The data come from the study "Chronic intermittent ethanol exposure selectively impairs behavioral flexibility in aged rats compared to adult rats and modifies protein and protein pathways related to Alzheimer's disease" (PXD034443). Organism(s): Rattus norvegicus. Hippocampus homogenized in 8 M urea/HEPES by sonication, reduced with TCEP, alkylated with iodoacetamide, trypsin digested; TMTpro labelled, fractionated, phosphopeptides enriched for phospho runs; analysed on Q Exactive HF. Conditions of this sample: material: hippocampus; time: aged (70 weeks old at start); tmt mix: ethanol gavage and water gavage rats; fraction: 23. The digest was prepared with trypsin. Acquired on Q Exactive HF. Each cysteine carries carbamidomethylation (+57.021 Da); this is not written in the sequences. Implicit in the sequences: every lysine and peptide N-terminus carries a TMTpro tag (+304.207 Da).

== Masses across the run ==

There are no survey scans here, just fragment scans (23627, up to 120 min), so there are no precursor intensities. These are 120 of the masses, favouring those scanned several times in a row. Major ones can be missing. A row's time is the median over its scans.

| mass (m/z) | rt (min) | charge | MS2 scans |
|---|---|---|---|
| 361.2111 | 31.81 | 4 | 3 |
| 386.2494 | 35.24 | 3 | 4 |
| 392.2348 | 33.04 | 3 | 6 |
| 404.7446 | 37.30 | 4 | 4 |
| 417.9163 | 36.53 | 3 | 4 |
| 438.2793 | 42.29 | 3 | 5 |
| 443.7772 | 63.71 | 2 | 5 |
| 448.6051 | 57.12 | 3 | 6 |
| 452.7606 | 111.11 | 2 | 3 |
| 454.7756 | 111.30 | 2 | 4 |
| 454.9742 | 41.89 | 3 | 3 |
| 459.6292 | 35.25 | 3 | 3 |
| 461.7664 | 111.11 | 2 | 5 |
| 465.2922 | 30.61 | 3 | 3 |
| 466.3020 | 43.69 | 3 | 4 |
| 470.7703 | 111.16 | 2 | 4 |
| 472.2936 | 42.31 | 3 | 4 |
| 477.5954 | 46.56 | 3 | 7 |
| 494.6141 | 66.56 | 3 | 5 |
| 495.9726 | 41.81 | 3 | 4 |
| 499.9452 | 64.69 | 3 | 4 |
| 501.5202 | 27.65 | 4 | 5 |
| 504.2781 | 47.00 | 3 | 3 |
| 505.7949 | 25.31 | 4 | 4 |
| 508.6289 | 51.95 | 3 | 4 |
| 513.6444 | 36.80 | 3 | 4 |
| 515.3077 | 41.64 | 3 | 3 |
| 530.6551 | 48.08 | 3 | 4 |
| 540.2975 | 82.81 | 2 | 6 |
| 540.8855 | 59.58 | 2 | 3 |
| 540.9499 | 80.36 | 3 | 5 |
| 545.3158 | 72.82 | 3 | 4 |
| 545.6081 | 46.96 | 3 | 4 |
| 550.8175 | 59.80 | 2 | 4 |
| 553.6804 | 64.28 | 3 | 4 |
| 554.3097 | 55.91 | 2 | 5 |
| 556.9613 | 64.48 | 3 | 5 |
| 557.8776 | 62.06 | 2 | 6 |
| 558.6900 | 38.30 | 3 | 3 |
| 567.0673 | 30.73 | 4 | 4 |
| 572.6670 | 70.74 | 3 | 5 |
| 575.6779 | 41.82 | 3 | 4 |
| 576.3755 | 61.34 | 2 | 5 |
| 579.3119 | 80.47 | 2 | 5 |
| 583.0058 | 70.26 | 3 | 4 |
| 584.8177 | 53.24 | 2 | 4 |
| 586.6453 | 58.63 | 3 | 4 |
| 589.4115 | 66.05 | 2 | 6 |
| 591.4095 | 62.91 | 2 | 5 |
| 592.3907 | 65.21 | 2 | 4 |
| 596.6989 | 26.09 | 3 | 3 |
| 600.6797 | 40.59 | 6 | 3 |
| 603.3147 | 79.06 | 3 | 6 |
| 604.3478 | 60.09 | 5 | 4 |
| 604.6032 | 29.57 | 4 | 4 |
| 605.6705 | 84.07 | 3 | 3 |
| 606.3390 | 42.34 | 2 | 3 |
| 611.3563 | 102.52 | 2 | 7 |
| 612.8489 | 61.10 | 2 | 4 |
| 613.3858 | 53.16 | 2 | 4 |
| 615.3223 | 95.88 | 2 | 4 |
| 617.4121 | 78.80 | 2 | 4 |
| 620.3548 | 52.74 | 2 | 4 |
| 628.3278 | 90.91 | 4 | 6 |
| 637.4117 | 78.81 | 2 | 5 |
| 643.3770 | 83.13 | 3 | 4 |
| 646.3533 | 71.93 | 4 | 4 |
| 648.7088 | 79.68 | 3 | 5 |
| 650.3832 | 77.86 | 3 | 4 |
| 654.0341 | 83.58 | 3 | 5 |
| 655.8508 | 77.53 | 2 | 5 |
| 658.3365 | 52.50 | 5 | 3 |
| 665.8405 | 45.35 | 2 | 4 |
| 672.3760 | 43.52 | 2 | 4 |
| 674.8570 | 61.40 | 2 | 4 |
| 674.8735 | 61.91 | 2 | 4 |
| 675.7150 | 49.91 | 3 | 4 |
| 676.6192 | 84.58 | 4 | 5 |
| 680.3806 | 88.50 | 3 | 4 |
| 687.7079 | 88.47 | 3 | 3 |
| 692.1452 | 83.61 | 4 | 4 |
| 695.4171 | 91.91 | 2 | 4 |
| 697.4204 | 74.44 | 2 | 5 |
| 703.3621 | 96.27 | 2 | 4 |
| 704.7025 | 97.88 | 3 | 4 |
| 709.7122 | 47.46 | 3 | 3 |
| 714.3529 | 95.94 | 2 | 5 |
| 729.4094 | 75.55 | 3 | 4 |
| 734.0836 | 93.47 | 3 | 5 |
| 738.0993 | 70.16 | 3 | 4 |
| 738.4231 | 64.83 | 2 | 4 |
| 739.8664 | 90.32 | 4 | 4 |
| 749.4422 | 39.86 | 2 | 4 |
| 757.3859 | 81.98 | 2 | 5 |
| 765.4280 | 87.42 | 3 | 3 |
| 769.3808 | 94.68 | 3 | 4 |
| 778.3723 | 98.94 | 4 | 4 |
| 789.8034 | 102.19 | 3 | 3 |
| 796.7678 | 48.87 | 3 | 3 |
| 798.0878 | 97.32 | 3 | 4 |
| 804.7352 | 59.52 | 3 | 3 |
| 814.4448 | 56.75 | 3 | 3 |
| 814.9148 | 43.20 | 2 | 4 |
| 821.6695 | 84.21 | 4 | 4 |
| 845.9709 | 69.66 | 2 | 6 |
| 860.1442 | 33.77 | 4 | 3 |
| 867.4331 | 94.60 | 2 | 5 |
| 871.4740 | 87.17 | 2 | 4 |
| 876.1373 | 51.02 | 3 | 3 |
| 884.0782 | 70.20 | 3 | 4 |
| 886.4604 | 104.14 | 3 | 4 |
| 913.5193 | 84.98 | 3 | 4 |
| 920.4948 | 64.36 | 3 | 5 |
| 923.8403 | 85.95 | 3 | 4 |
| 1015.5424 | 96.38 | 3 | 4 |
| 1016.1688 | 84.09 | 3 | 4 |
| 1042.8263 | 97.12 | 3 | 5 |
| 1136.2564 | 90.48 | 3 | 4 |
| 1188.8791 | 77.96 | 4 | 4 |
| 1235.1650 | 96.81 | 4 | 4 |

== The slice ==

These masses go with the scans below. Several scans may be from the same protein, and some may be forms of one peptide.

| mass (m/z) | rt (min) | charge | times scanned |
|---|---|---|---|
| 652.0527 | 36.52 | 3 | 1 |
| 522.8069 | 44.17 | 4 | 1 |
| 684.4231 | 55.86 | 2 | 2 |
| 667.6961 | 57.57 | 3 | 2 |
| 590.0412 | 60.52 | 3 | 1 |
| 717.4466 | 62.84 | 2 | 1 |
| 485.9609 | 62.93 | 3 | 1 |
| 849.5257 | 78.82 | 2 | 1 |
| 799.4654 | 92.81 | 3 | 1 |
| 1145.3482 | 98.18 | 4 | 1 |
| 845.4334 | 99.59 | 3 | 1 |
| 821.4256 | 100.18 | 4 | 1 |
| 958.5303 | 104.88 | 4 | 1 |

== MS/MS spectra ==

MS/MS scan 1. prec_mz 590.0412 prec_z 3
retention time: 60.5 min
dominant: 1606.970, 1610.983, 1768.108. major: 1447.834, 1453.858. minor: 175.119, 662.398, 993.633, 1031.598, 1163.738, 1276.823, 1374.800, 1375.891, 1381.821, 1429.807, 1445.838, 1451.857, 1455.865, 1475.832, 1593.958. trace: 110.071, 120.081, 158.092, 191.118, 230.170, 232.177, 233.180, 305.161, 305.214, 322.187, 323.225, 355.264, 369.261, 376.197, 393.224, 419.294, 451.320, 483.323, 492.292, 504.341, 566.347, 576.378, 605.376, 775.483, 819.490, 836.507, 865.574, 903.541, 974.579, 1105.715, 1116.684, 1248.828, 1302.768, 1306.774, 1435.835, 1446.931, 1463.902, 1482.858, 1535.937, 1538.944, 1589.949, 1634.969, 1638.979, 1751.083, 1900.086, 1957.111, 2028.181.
Assigned peaks:
120.081: imm F
158.092: y1-NH3+
175.119: y1+
305.161: y2-NH3+
305.214: tag ion
322.187: y2+
369.261: b1++
376.197: y3-NH3+
393.224: y3+
492.292: y4+
605.376: y5+
662.398: y6+
775.483: y7+
865.574: b3+
903.541: y8+
974.579: y9+
993.633: b4+
1031.598: y10+
1163.738: b6+
1248.828: a7+
1276.823: b7+
1375.891: b8+
1446.931: b9+
1768.108: precursor+
Match: KGAQLGLVAFR (99%)

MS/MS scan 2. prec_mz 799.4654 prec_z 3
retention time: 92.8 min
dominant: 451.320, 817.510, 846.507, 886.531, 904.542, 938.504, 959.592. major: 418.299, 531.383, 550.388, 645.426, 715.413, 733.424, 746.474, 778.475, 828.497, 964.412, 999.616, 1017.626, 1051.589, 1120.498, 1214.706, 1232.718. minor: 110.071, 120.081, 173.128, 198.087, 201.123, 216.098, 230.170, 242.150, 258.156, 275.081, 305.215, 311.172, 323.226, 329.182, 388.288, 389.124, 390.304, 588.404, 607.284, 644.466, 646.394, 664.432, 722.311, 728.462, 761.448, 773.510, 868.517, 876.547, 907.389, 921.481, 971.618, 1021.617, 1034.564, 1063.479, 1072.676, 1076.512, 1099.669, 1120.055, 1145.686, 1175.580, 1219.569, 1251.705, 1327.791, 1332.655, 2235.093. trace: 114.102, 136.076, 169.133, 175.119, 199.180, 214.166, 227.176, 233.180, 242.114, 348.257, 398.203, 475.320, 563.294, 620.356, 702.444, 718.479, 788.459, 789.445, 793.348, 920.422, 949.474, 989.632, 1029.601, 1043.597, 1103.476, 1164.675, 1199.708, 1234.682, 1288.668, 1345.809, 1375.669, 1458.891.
Assigned peaks:
173.128: int(SI-CO)
198.087: int(NT-H2O)
199.180: int(LI-CO)
201.123: int(SI)
216.098: int(NT)
227.176: int(LI)
242.150: int(IQ)
275.081: int(CN)
305.215: tag ion
311.172: int(INT-H2O)
329.182: int(INT)
389.124: int(CNN)
390.304: a1+
418.299: b1+
451.320: y1+
531.383: b2+
550.388: y2+
645.426: b3+
664.432: y3+
718.479: a4+
728.462: b4-H2O+
746.474: b4+
761.448: y4-NH3+
778.475: y4+
817.510: b5+
876.547: a6+
886.531: b6-H2O+
904.542: b6+
921.481: y5-NH3+
938.504: y5+
989.632: a7+
999.616: b7-H2O+
1017.626: b7+
1034.564: y6-NH3+
1051.589: y6+
1145.686: b8+
1164.675: y7+
1214.706: b9-H2O+
1232.718: b9+
1234.682: y8-NH3+
1251.705: y8+
1327.791: b10-H2O+
1345.809: b10+
1458.891: b11+
Match: IINTASIQSLICNNVK (99%)

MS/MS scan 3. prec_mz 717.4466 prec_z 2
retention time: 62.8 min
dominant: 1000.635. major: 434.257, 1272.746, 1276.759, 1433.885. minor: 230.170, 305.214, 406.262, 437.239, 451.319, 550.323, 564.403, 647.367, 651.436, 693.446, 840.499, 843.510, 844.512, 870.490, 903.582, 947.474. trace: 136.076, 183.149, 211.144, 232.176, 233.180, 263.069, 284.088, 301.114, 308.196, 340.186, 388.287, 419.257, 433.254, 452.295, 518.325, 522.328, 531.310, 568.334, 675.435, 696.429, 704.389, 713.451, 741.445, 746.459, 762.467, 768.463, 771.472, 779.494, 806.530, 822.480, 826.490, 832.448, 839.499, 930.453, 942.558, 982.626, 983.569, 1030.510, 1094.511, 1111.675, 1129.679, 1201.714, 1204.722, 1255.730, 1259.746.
Assigned peaks:
183.149: int(PL-CO)
211.144: int(PL)
305.214: tag ion
308.196: int(PPL)
340.186: int(PLE)
406.262: a1+
434.257: b1+
437.239: int(PPLE)
451.319: y1+
452.295: y5++
531.310: b2+
550.323: int(PPLEL)
564.403: y2+
675.435: y3-H2O+
693.446: y3+
713.451: a4+
741.445: b4+
806.530: y4+
870.490: b5+
903.582: y5+
982.626: y6-H2O+
983.569: b6+
1000.635: y6+
1433.885: precursor+
Match: EPPLELK (99%)
Probably co-isolated: NVEGQDM[Oxidation]LYQSLK/3 at m/z 717.05, with b2+ 518.325, b3+ 647.367, y3+ 651.436, b4+ 704.389, y4+ 779.494, b5+ 832.448, y5+ 942.558, b6+ 947.474, b7+ 1094.511

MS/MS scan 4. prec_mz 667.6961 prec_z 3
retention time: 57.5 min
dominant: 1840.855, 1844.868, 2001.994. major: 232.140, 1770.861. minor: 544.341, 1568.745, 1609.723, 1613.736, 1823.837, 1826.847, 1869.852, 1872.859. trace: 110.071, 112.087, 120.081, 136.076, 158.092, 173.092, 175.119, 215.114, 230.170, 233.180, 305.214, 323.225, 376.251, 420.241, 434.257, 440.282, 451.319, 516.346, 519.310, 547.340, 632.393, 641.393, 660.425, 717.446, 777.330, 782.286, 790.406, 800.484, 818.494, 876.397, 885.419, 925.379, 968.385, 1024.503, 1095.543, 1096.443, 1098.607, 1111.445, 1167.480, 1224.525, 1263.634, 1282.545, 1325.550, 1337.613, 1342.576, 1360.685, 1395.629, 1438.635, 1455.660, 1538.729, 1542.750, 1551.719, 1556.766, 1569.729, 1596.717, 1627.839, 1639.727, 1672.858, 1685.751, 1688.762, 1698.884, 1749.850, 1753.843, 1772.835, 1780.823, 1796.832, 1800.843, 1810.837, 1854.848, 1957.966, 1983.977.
Assigned peaks:
112.087: imm R-NH3
120.081: imm F
158.092: y1-NH3+
175.119: y1+
305.214: tag ion
376.251: b1+
516.346: a3+
544.341: b3+
641.393: b4+
790.406: y7+
1024.503: y9+
1095.543: y10+
1263.634: y12+
1360.685: y13+
Match: APAPPPAASFTSAEVQR (90%)

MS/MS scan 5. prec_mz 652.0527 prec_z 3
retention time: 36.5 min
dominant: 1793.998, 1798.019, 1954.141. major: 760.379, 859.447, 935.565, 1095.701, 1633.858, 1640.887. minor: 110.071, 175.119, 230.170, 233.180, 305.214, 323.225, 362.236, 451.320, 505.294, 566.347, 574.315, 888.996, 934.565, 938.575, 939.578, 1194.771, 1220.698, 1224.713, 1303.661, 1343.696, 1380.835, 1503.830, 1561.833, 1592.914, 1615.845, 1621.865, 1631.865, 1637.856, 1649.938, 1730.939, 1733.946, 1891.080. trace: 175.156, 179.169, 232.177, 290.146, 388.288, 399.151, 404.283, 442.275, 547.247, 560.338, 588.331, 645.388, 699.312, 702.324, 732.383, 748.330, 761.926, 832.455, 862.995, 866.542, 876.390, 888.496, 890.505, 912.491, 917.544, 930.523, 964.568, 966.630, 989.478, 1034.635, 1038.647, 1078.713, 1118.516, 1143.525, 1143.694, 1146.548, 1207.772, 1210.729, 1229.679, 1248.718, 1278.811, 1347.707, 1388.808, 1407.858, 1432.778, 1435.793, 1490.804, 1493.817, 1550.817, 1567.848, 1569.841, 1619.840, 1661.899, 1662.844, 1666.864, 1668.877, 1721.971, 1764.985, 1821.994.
Assigned peaks:
305.214: tag ion
362.236: b1+
399.151: int(PDGE)
451.320: y1+
566.347: y2+
574.315: b3+
645.388: int(PKD)
732.383: a5+
760.379: b5+
859.447: b6+
1095.701: y4+
1194.771: y5+
1380.835: y7+
1388.808: b8+
1503.830: b9+
1592.914: y9+
1954.141: precursor+
Match: GPDGEVPKDK (99%)

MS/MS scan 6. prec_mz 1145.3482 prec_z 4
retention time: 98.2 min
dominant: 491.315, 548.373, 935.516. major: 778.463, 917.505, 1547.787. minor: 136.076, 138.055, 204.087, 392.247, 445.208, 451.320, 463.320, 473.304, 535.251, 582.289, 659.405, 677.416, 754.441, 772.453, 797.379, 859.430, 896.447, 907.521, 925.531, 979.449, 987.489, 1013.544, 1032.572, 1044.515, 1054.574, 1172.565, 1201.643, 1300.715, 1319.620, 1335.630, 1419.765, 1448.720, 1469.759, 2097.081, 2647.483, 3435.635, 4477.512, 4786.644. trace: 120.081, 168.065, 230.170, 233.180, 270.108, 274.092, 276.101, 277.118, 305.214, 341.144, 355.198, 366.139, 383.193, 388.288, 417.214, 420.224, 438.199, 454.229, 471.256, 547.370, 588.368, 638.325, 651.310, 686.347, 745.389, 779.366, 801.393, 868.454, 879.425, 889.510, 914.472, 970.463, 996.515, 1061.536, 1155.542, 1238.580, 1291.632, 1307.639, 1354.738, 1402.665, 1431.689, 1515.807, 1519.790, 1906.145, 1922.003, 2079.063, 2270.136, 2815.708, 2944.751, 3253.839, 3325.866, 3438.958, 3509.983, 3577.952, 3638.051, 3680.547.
Assigned peaks:
120.081: imm F
136.076: imm Y
270.108: int(PDG)
277.118: int(FE)
305.214: tag ion
341.144: int(PQD)
383.193: int(PDGI)
392.247: b1+
420.224: int(PPPQ)
438.199: int(PPQD)
445.208: int(PPSY)
451.320: y1+
454.229: int(QDPL)
463.320: a2+
473.304: b2-H2O+
491.315: b2+
535.251: int(PPPQD)
548.373: y2+
582.289: int(PDGIAQ)
588.368: b3+
638.325: int(PLNQGQ)
659.405: y3-H2O+
677.416: y3+
754.441: b5-H2O+
772.453: b5+
778.463: y4+
907.521: y5-H2O+
917.505: b6-H2O+
925.531: y5+
935.516: b6+
1032.572: b7+
1054.574: y6+
1201.643: y7+
1300.715: y8+
1354.738: b10+
1469.759: b11+
1515.807: y10+
1922.003: b15+
2079.063: y16-H2O+
2097.081: y16+
2270.136: b18+
Match: SVPPSYPPPQDPLNQGQYLVPDGIAQSQVFEFTEPK (99%)

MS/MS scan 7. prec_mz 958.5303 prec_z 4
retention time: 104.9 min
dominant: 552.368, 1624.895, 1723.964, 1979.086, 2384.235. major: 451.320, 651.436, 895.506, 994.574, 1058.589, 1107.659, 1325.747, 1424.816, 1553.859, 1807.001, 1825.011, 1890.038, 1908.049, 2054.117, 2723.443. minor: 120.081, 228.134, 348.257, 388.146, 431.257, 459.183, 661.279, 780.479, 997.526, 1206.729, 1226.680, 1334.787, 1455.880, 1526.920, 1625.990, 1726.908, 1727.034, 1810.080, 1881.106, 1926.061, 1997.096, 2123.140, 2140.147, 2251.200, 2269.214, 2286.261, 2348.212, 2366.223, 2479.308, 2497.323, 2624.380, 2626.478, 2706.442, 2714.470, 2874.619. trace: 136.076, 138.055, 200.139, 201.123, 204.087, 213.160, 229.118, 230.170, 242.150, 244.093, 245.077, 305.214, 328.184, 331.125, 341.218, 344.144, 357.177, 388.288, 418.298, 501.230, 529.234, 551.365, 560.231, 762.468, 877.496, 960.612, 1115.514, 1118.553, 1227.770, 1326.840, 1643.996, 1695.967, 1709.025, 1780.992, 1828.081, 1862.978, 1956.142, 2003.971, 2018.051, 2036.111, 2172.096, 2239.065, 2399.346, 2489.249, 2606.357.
Assigned peaks:
200.139: int(QV-CO)
201.123: int(VT)
213.160: int(VL)
228.134: int(QV)
229.118: int(VE)
242.150: int(IQ)
244.093: int(QD)
245.077: int(DE)
305.214: tag ion
328.184: int(VVE)
331.125: int(SQD)
341.218: int(IQV)
344.144: int(VDE)
357.177: int(QDI)
388.146: int(GSQD)
431.257: b2-H3PO4+
451.320: y1+
529.234: b2+
552.368: y2+
651.436: y3+
762.468: y4-H2O+
780.479: y4+
877.496: y5-H2O+
895.506: y5+
960.612: b4-H3PO4+
994.574: y6+
1058.589: b4+
1107.659: y7+
1206.729: y8+
1226.680: b6+
1227.770: b7-H3PO4+
1325.747: b7+
1326.840: b8-H3PO4+
1334.787: y9+
1424.816: b8+
1455.880: b9-H3PO4+
1526.920: b10-H3PO4+
1553.859: b9+
1624.895: b10+
1625.990: b11-H3PO4+
1695.967: a11+
1723.964: b11+
1727.034: b12-H3PO4+
1807.001: b12-H2O+
1825.011: b12+
1828.081: b13-H3PO4+
1908.049: b13-H2O+
1926.061: b13+
1956.142: b15-H3PO4+
1979.086: b14-H2O+
1997.096: b14+
2036.111: b15-H2O+
2054.117: b15+
2123.140: b16-H2O+
2251.200: b17-H2O+
2269.214: b17+
2286.261: b18-H3PO4+
2366.223: b18-H2O+
2384.235: b18+
2399.346: b19-H3PO4+
2479.308: b19-H2O+
2497.323: b19+
2626.478: b21-H3PO4+
2706.442: b21-H2O+
Match: GS[Phospho]PKPAVVEAVTTAGSQDIQVLVDEVTK (99%)

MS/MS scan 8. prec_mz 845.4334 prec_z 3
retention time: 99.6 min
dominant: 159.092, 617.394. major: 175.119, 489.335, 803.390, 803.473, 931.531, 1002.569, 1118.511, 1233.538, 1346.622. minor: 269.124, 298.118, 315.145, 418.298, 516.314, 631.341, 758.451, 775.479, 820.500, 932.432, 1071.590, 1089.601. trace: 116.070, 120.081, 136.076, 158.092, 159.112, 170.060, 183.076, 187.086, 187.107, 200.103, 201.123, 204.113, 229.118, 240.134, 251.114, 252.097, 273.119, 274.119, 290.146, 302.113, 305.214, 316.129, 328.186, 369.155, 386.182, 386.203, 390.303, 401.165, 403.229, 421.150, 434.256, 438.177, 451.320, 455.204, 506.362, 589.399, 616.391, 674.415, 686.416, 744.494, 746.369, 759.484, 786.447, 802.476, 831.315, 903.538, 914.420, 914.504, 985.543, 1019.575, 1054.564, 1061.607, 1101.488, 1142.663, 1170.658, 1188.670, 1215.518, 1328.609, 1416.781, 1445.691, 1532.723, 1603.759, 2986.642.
Assigned peaks:
158.092: y1-NH3+
159.092: imm W
159.112: int(SV-CO)
175.119: y1+
187.107: int(SV)
200.103: int(AQ)
201.123: int(LD-CO)
229.118: int(LD)
273.119: y2-NH3+
274.119: int(DW-CO)
290.146: y2+
298.118: int(WE-H2O)
302.113: int(DW)
305.214: tag ion
315.145: int(QW)
316.129: int(WE)
328.186: int(VLD)
386.182: int(AQW)
386.203: y3-NH3+
390.303: a1+
401.165: int(GDDI)
403.229: y3+
418.298: b1+
489.335: b2+
516.314: y4+
589.399: a3+
617.394: b3+
631.341: y5+
746.369: y6+
775.479: a4+
786.447: b4-NH3+
803.390: y7+
803.473: b4+
903.538: a5+
914.420: y8-H2O+
914.504: b5-NH3+
931.531: b5+
932.432: y8+
985.543: b6-NH3+
1002.569: b6+
1061.607: a7+
1071.590: b7-H2O+
1089.601: b7+
1101.488: y9-NH3+
1118.511: y9+
1170.658: b8-H2O+
1188.670: b8+
1215.518: y10-H2O+
1233.538: y10+
1328.609: y11-H2O+
1346.622: y11+
1416.781: b10+
1445.691: y12+
1532.723: y13+
1603.759: y14+
Match: IAQWQASVLDWEGDDILDR (99%)

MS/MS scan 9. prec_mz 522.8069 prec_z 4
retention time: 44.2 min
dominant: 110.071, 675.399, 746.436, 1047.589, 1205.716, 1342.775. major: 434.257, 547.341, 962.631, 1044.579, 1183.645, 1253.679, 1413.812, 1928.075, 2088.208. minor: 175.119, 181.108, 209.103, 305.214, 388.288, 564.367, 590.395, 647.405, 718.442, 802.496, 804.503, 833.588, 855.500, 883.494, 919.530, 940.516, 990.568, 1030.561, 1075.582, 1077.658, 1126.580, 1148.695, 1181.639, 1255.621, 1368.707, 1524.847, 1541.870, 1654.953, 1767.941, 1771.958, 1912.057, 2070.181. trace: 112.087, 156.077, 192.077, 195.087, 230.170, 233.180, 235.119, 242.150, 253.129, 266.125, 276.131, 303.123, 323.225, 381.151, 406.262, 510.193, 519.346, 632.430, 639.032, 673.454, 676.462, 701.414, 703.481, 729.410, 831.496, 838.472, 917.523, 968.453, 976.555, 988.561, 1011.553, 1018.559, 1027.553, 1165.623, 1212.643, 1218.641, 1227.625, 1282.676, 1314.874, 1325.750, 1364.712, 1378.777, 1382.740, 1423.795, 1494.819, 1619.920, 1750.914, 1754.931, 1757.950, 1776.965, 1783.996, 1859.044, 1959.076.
Assigned peaks:
110.071: imm H
112.087: imm R-NH3
175.119: y1+
181.108: int(AH-CO)
195.087: int(HG)
209.103: int(AH)
242.150: int(LQ)
266.125: int(AHG)
305.214: tag ion
381.151: int(HGAD)
406.262: a1+
434.257: b1+
519.346: a2+
547.341: b2+
590.395: y2-NH3+
647.405: a3+
675.399: b3+
703.481: y3-NH3+
718.442: a4+
729.410: b4-NH3+
746.436: b4+
833.588: y4+
855.500: a5+
883.494: b5+
940.516: b6+
962.631: y5+
1011.553: b7+
1077.658: y6+
1126.580: b8+
1148.695: y7+
1205.716: y8+
1227.625: a9+
1255.621: b9+
1325.750: y9-NH3+
1342.775: y9+
1368.707: b10+
1413.812: y10+
1524.847: y11-NH3+
1541.870: y11+
1654.953: y12+
2088.208: precursor+
Match: ELQAHGADELLKR (99%)

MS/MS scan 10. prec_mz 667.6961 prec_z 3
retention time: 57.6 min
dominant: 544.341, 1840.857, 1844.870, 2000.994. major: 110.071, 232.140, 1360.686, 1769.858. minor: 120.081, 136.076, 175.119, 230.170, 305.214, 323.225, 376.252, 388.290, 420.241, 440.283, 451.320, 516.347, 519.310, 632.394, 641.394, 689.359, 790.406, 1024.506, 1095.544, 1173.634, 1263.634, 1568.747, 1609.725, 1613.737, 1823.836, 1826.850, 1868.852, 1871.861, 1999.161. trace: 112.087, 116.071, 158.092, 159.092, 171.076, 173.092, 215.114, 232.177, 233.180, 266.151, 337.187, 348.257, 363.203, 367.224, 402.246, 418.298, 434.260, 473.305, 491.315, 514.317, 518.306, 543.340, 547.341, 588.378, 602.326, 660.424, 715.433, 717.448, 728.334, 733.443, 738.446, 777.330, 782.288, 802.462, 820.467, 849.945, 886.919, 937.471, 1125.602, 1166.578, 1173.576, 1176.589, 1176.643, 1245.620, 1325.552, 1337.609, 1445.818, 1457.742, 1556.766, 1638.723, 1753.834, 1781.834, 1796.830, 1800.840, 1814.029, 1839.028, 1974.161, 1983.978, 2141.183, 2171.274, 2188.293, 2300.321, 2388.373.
The same precursor as scan 4 and at about the same time. Shared peaks include that scan's b3+, b4+, y1+, y7+, y9+, y10+, y12+ and y13+.
Assigned peaks:
112.087: imm R-NH3
120.081: imm F
158.092: y1-NH3+
175.119: y1+
266.151: y4++
305.214: tag ion
337.187: int(PPAA)
348.257: a1+
363.203: int(PAPP)
376.252: b1+
402.246: y3+
473.305: b2+
516.347: a3+
544.341: b3+
602.326: y5+
641.394: b4+
689.359: y6+
738.446: b5+
790.406: y7+
937.471: y8+
1024.506: y9+
1095.544: y10+
1166.578: y11+
1245.620: y12-H2O+
1263.634: y12+
1360.686: y13+
1457.742: y14+
Match: APAPPPAASFTSAEVQR (99%)

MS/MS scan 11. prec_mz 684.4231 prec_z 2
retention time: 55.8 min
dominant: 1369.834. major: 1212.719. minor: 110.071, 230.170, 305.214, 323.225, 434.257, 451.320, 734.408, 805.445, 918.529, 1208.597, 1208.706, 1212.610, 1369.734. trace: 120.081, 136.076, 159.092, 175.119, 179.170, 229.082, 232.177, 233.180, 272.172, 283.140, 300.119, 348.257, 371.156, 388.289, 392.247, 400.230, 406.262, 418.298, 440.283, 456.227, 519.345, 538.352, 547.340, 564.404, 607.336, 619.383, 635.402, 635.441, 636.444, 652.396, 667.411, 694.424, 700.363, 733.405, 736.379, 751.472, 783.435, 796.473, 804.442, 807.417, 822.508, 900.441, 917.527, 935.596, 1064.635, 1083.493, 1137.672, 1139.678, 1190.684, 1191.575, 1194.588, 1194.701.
Assigned peaks:
305.214: tag ion
406.262: a1+
434.257: b1+
451.320: y1+
519.345: a2+
547.340: b2+
564.404: y2+
635.441: y3+
733.405: b4+
804.442: b5+
917.527: b6+
Match: EIADAIK (90%)

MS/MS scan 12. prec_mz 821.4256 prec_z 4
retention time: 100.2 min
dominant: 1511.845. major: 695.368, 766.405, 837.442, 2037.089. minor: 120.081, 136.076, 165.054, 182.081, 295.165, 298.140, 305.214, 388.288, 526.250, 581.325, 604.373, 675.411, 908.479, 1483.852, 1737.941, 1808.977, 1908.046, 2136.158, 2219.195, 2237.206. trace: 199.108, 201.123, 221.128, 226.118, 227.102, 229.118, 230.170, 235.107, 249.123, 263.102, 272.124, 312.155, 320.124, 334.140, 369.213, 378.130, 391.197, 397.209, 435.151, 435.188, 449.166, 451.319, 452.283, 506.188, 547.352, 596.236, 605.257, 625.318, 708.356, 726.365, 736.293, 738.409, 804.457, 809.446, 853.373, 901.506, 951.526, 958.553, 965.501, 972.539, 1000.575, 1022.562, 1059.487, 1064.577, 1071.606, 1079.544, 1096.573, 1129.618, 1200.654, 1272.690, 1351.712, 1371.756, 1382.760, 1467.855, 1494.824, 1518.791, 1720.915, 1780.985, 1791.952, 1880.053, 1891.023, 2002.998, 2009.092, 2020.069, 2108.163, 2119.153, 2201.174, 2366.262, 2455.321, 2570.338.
Assigned peaks:
120.081: imm F
136.076: imm Y
182.081: y1+
199.108: int(PE-CO)
201.123: int(VT)
221.128: int(TF-CO)
227.102: int(PE)
229.118: int(VE)
235.107: int(DF-CO)
249.123: int(TF)
263.102: int(DF)
272.124: int(DGV)
295.165: y2+
298.140: int(PEA)
305.214: tag ion
320.124: int(FDG)
334.140: int(FAD)
378.130: int(DFD)
397.209: int(PEAV)
435.151: int(DFDG)
435.188: int(TFAD)
449.166: int(ADFD)
452.283: b1+
526.250: int(PEAVE)
547.352: int(NK)
581.325: b2+
604.373: int(GNK)
625.318: int(PEAVEV)
675.411: int(AGNK)
695.368: b3+
738.409: a4+
766.405: b4+
809.446: a5+
837.442: b5+
908.479: b6+
965.501: b7+
1079.544: b8+
1483.852: a9+
1494.824: b9-NH3+
1511.845: b9+
1720.915: b11-NH3+
1737.941: b11+
1780.985: a12+
1791.952: b12-NH3+
1808.977: b12+
1880.053: a13+
1891.023: b13-NH3+
1908.046: b13+
2009.092: a14+
2020.069: b14-NH3+
2037.089: b14+
2108.163: a15+
2136.158: b15+
2219.195: b16-H2O+
2237.206: b16+
2366.262: b17-H2O+
2455.321: b18+
2570.338: b19+
Match: FENAAAGNKPEAVEVTFADFDGVLY (99%)

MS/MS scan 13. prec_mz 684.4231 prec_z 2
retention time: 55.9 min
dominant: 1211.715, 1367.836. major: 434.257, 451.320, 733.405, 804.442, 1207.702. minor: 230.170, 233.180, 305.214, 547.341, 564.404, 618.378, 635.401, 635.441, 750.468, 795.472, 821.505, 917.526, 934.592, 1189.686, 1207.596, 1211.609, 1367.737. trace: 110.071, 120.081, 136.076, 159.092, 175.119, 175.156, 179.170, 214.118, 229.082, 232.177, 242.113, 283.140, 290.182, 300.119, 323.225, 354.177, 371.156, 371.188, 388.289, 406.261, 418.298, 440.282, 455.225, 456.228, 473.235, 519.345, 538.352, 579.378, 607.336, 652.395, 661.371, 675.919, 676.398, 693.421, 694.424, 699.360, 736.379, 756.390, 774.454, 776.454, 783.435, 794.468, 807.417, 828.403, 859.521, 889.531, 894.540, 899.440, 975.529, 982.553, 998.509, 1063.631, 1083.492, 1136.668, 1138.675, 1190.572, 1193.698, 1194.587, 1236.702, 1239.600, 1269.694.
The same precursor as scan 11 and at about the same time. Recurring here: scan 11's b1+, b2+, b4+, b5+, b6+, y1+, y2+ and y3+.
Assigned peaks:
305.214: tag ion
406.261: a1+
434.257: b1+
451.320: y1+
519.345: a2+
547.341: b2+
564.404: y2+
618.378: b3+
635.441: y3+
733.405: b4+
750.468: y4+
804.442: b5+
821.505: y5+
889.531: a6+
917.526: b6+
934.592: y6+
1367.836: precursor+
Match: EIADAIK (99%)

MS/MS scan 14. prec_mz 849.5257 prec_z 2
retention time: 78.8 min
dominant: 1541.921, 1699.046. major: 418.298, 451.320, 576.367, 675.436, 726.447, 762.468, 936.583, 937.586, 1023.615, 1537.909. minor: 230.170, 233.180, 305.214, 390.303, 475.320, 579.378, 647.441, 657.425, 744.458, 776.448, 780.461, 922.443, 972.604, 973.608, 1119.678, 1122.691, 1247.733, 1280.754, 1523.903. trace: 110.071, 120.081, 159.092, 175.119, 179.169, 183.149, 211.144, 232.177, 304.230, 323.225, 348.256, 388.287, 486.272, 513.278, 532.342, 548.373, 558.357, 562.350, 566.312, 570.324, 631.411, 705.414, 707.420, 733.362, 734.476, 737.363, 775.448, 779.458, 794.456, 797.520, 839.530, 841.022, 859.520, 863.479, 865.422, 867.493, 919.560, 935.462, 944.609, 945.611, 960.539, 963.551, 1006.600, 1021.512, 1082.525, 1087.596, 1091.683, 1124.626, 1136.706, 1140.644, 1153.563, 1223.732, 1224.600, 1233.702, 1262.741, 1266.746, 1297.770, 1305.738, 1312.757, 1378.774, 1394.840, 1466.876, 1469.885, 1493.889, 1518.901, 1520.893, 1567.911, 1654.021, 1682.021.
Assigned peaks:
120.081: imm F
183.149: int(PL-CO)
211.144: int(PL)
305.214: tag ion
390.303: a1+
418.298: b1+
451.320: y1+
475.320: b2+
486.272: int(PLFQ)
548.373: a3+
558.357: b3-H2O+
562.350: y2-NH3+
576.367: b3+
579.378: y2+
647.441: a4+
657.425: b4-H2O+
675.436: b4+
726.447: y3+
734.476: a5+
744.458: b5-H2O+
762.468: b5+
839.530: y4+
859.520: b6+
919.560: y5-NH3+
936.583: y5+
944.609: a7+
945.611: a7+ isotope
972.604: b7+
1023.615: y6+
1091.683: a8+
1119.678: b8+
1122.691: y7+
1223.732: y8+
1247.733: b9+
1262.741: y9-H2O+
1280.754: y9+
Match: IGTVSPLFQK (99%)

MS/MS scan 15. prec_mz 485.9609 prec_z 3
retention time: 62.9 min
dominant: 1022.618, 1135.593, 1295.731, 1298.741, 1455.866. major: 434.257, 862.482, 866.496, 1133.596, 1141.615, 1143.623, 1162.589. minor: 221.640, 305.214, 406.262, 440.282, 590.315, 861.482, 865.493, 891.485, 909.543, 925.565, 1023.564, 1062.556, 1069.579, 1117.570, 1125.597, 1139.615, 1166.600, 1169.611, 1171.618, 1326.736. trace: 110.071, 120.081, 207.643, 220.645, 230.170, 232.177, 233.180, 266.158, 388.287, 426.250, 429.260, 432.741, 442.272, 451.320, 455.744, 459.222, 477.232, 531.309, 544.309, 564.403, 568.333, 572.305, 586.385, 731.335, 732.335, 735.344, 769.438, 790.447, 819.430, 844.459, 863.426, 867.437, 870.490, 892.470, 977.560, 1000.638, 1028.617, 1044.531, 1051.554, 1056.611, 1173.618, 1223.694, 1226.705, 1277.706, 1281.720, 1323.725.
Assigned peaks: no assignments
Match: none found

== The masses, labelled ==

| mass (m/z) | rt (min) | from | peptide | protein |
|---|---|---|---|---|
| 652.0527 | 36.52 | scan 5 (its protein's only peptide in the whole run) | GPDGEVPKDK | Irf3 (rests on one peptide) |
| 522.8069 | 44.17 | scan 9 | ELQAHGADELLKR | Arpc2 |
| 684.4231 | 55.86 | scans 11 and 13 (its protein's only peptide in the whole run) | EIADAIK | Sdf4 (rests on one peptide) |
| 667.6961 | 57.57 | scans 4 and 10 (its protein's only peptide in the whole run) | APAPPPAASFTSAEVQR | Fa2h (rests on one peptide) |
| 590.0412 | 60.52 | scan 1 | KGAQLGLVAFR | Bcs1l |
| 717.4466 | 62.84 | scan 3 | EPPLELK | Arpc2 |
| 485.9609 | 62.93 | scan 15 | no label | - |
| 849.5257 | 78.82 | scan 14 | IGTVSPLFQK | Mars1 |
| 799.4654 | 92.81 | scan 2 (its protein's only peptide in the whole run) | IINTASIQSLICNNVK | Ptgs2 (rests on one peptide) |
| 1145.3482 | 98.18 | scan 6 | SVPPSYPPPQDPLNQGQYLVPDGIAQSQVFEFTEPK | Arhgef9 |
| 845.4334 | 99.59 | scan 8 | IAQWQASVLDWEGDDILDR | Arhgef9 |
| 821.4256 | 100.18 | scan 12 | FENAAAGNKPEAVEVTFADFDGVLY | Arpc2 |
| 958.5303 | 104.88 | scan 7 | GS[Phospho]PKPAVVEAVTTAGSQDIQVLVDEVTK | Mars1 |

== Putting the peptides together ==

- Scans 3, 9 and 12: 3 peptides of Actin-related protein 2/3 complex subunit 2 (Arpc2, P85970). These scans cover residues 19-43, 66-78 and 204-210 of its 300 residues.
- Scans 6 and 8: 2 peptides of Rho guanine nucleotide exchange factor 9 (Arhgef9, A0ABK0KXX9). These scans cover residues 315-333 and 481-516 of its 534 residues.
- Scans 7 and 14: 2 peptides of Methionine--tRNA ligase, cytoplasmic (Mars1, A0A8I5ZKR4). These scans cover residues 797-806 and 834-861 of its 910 residues.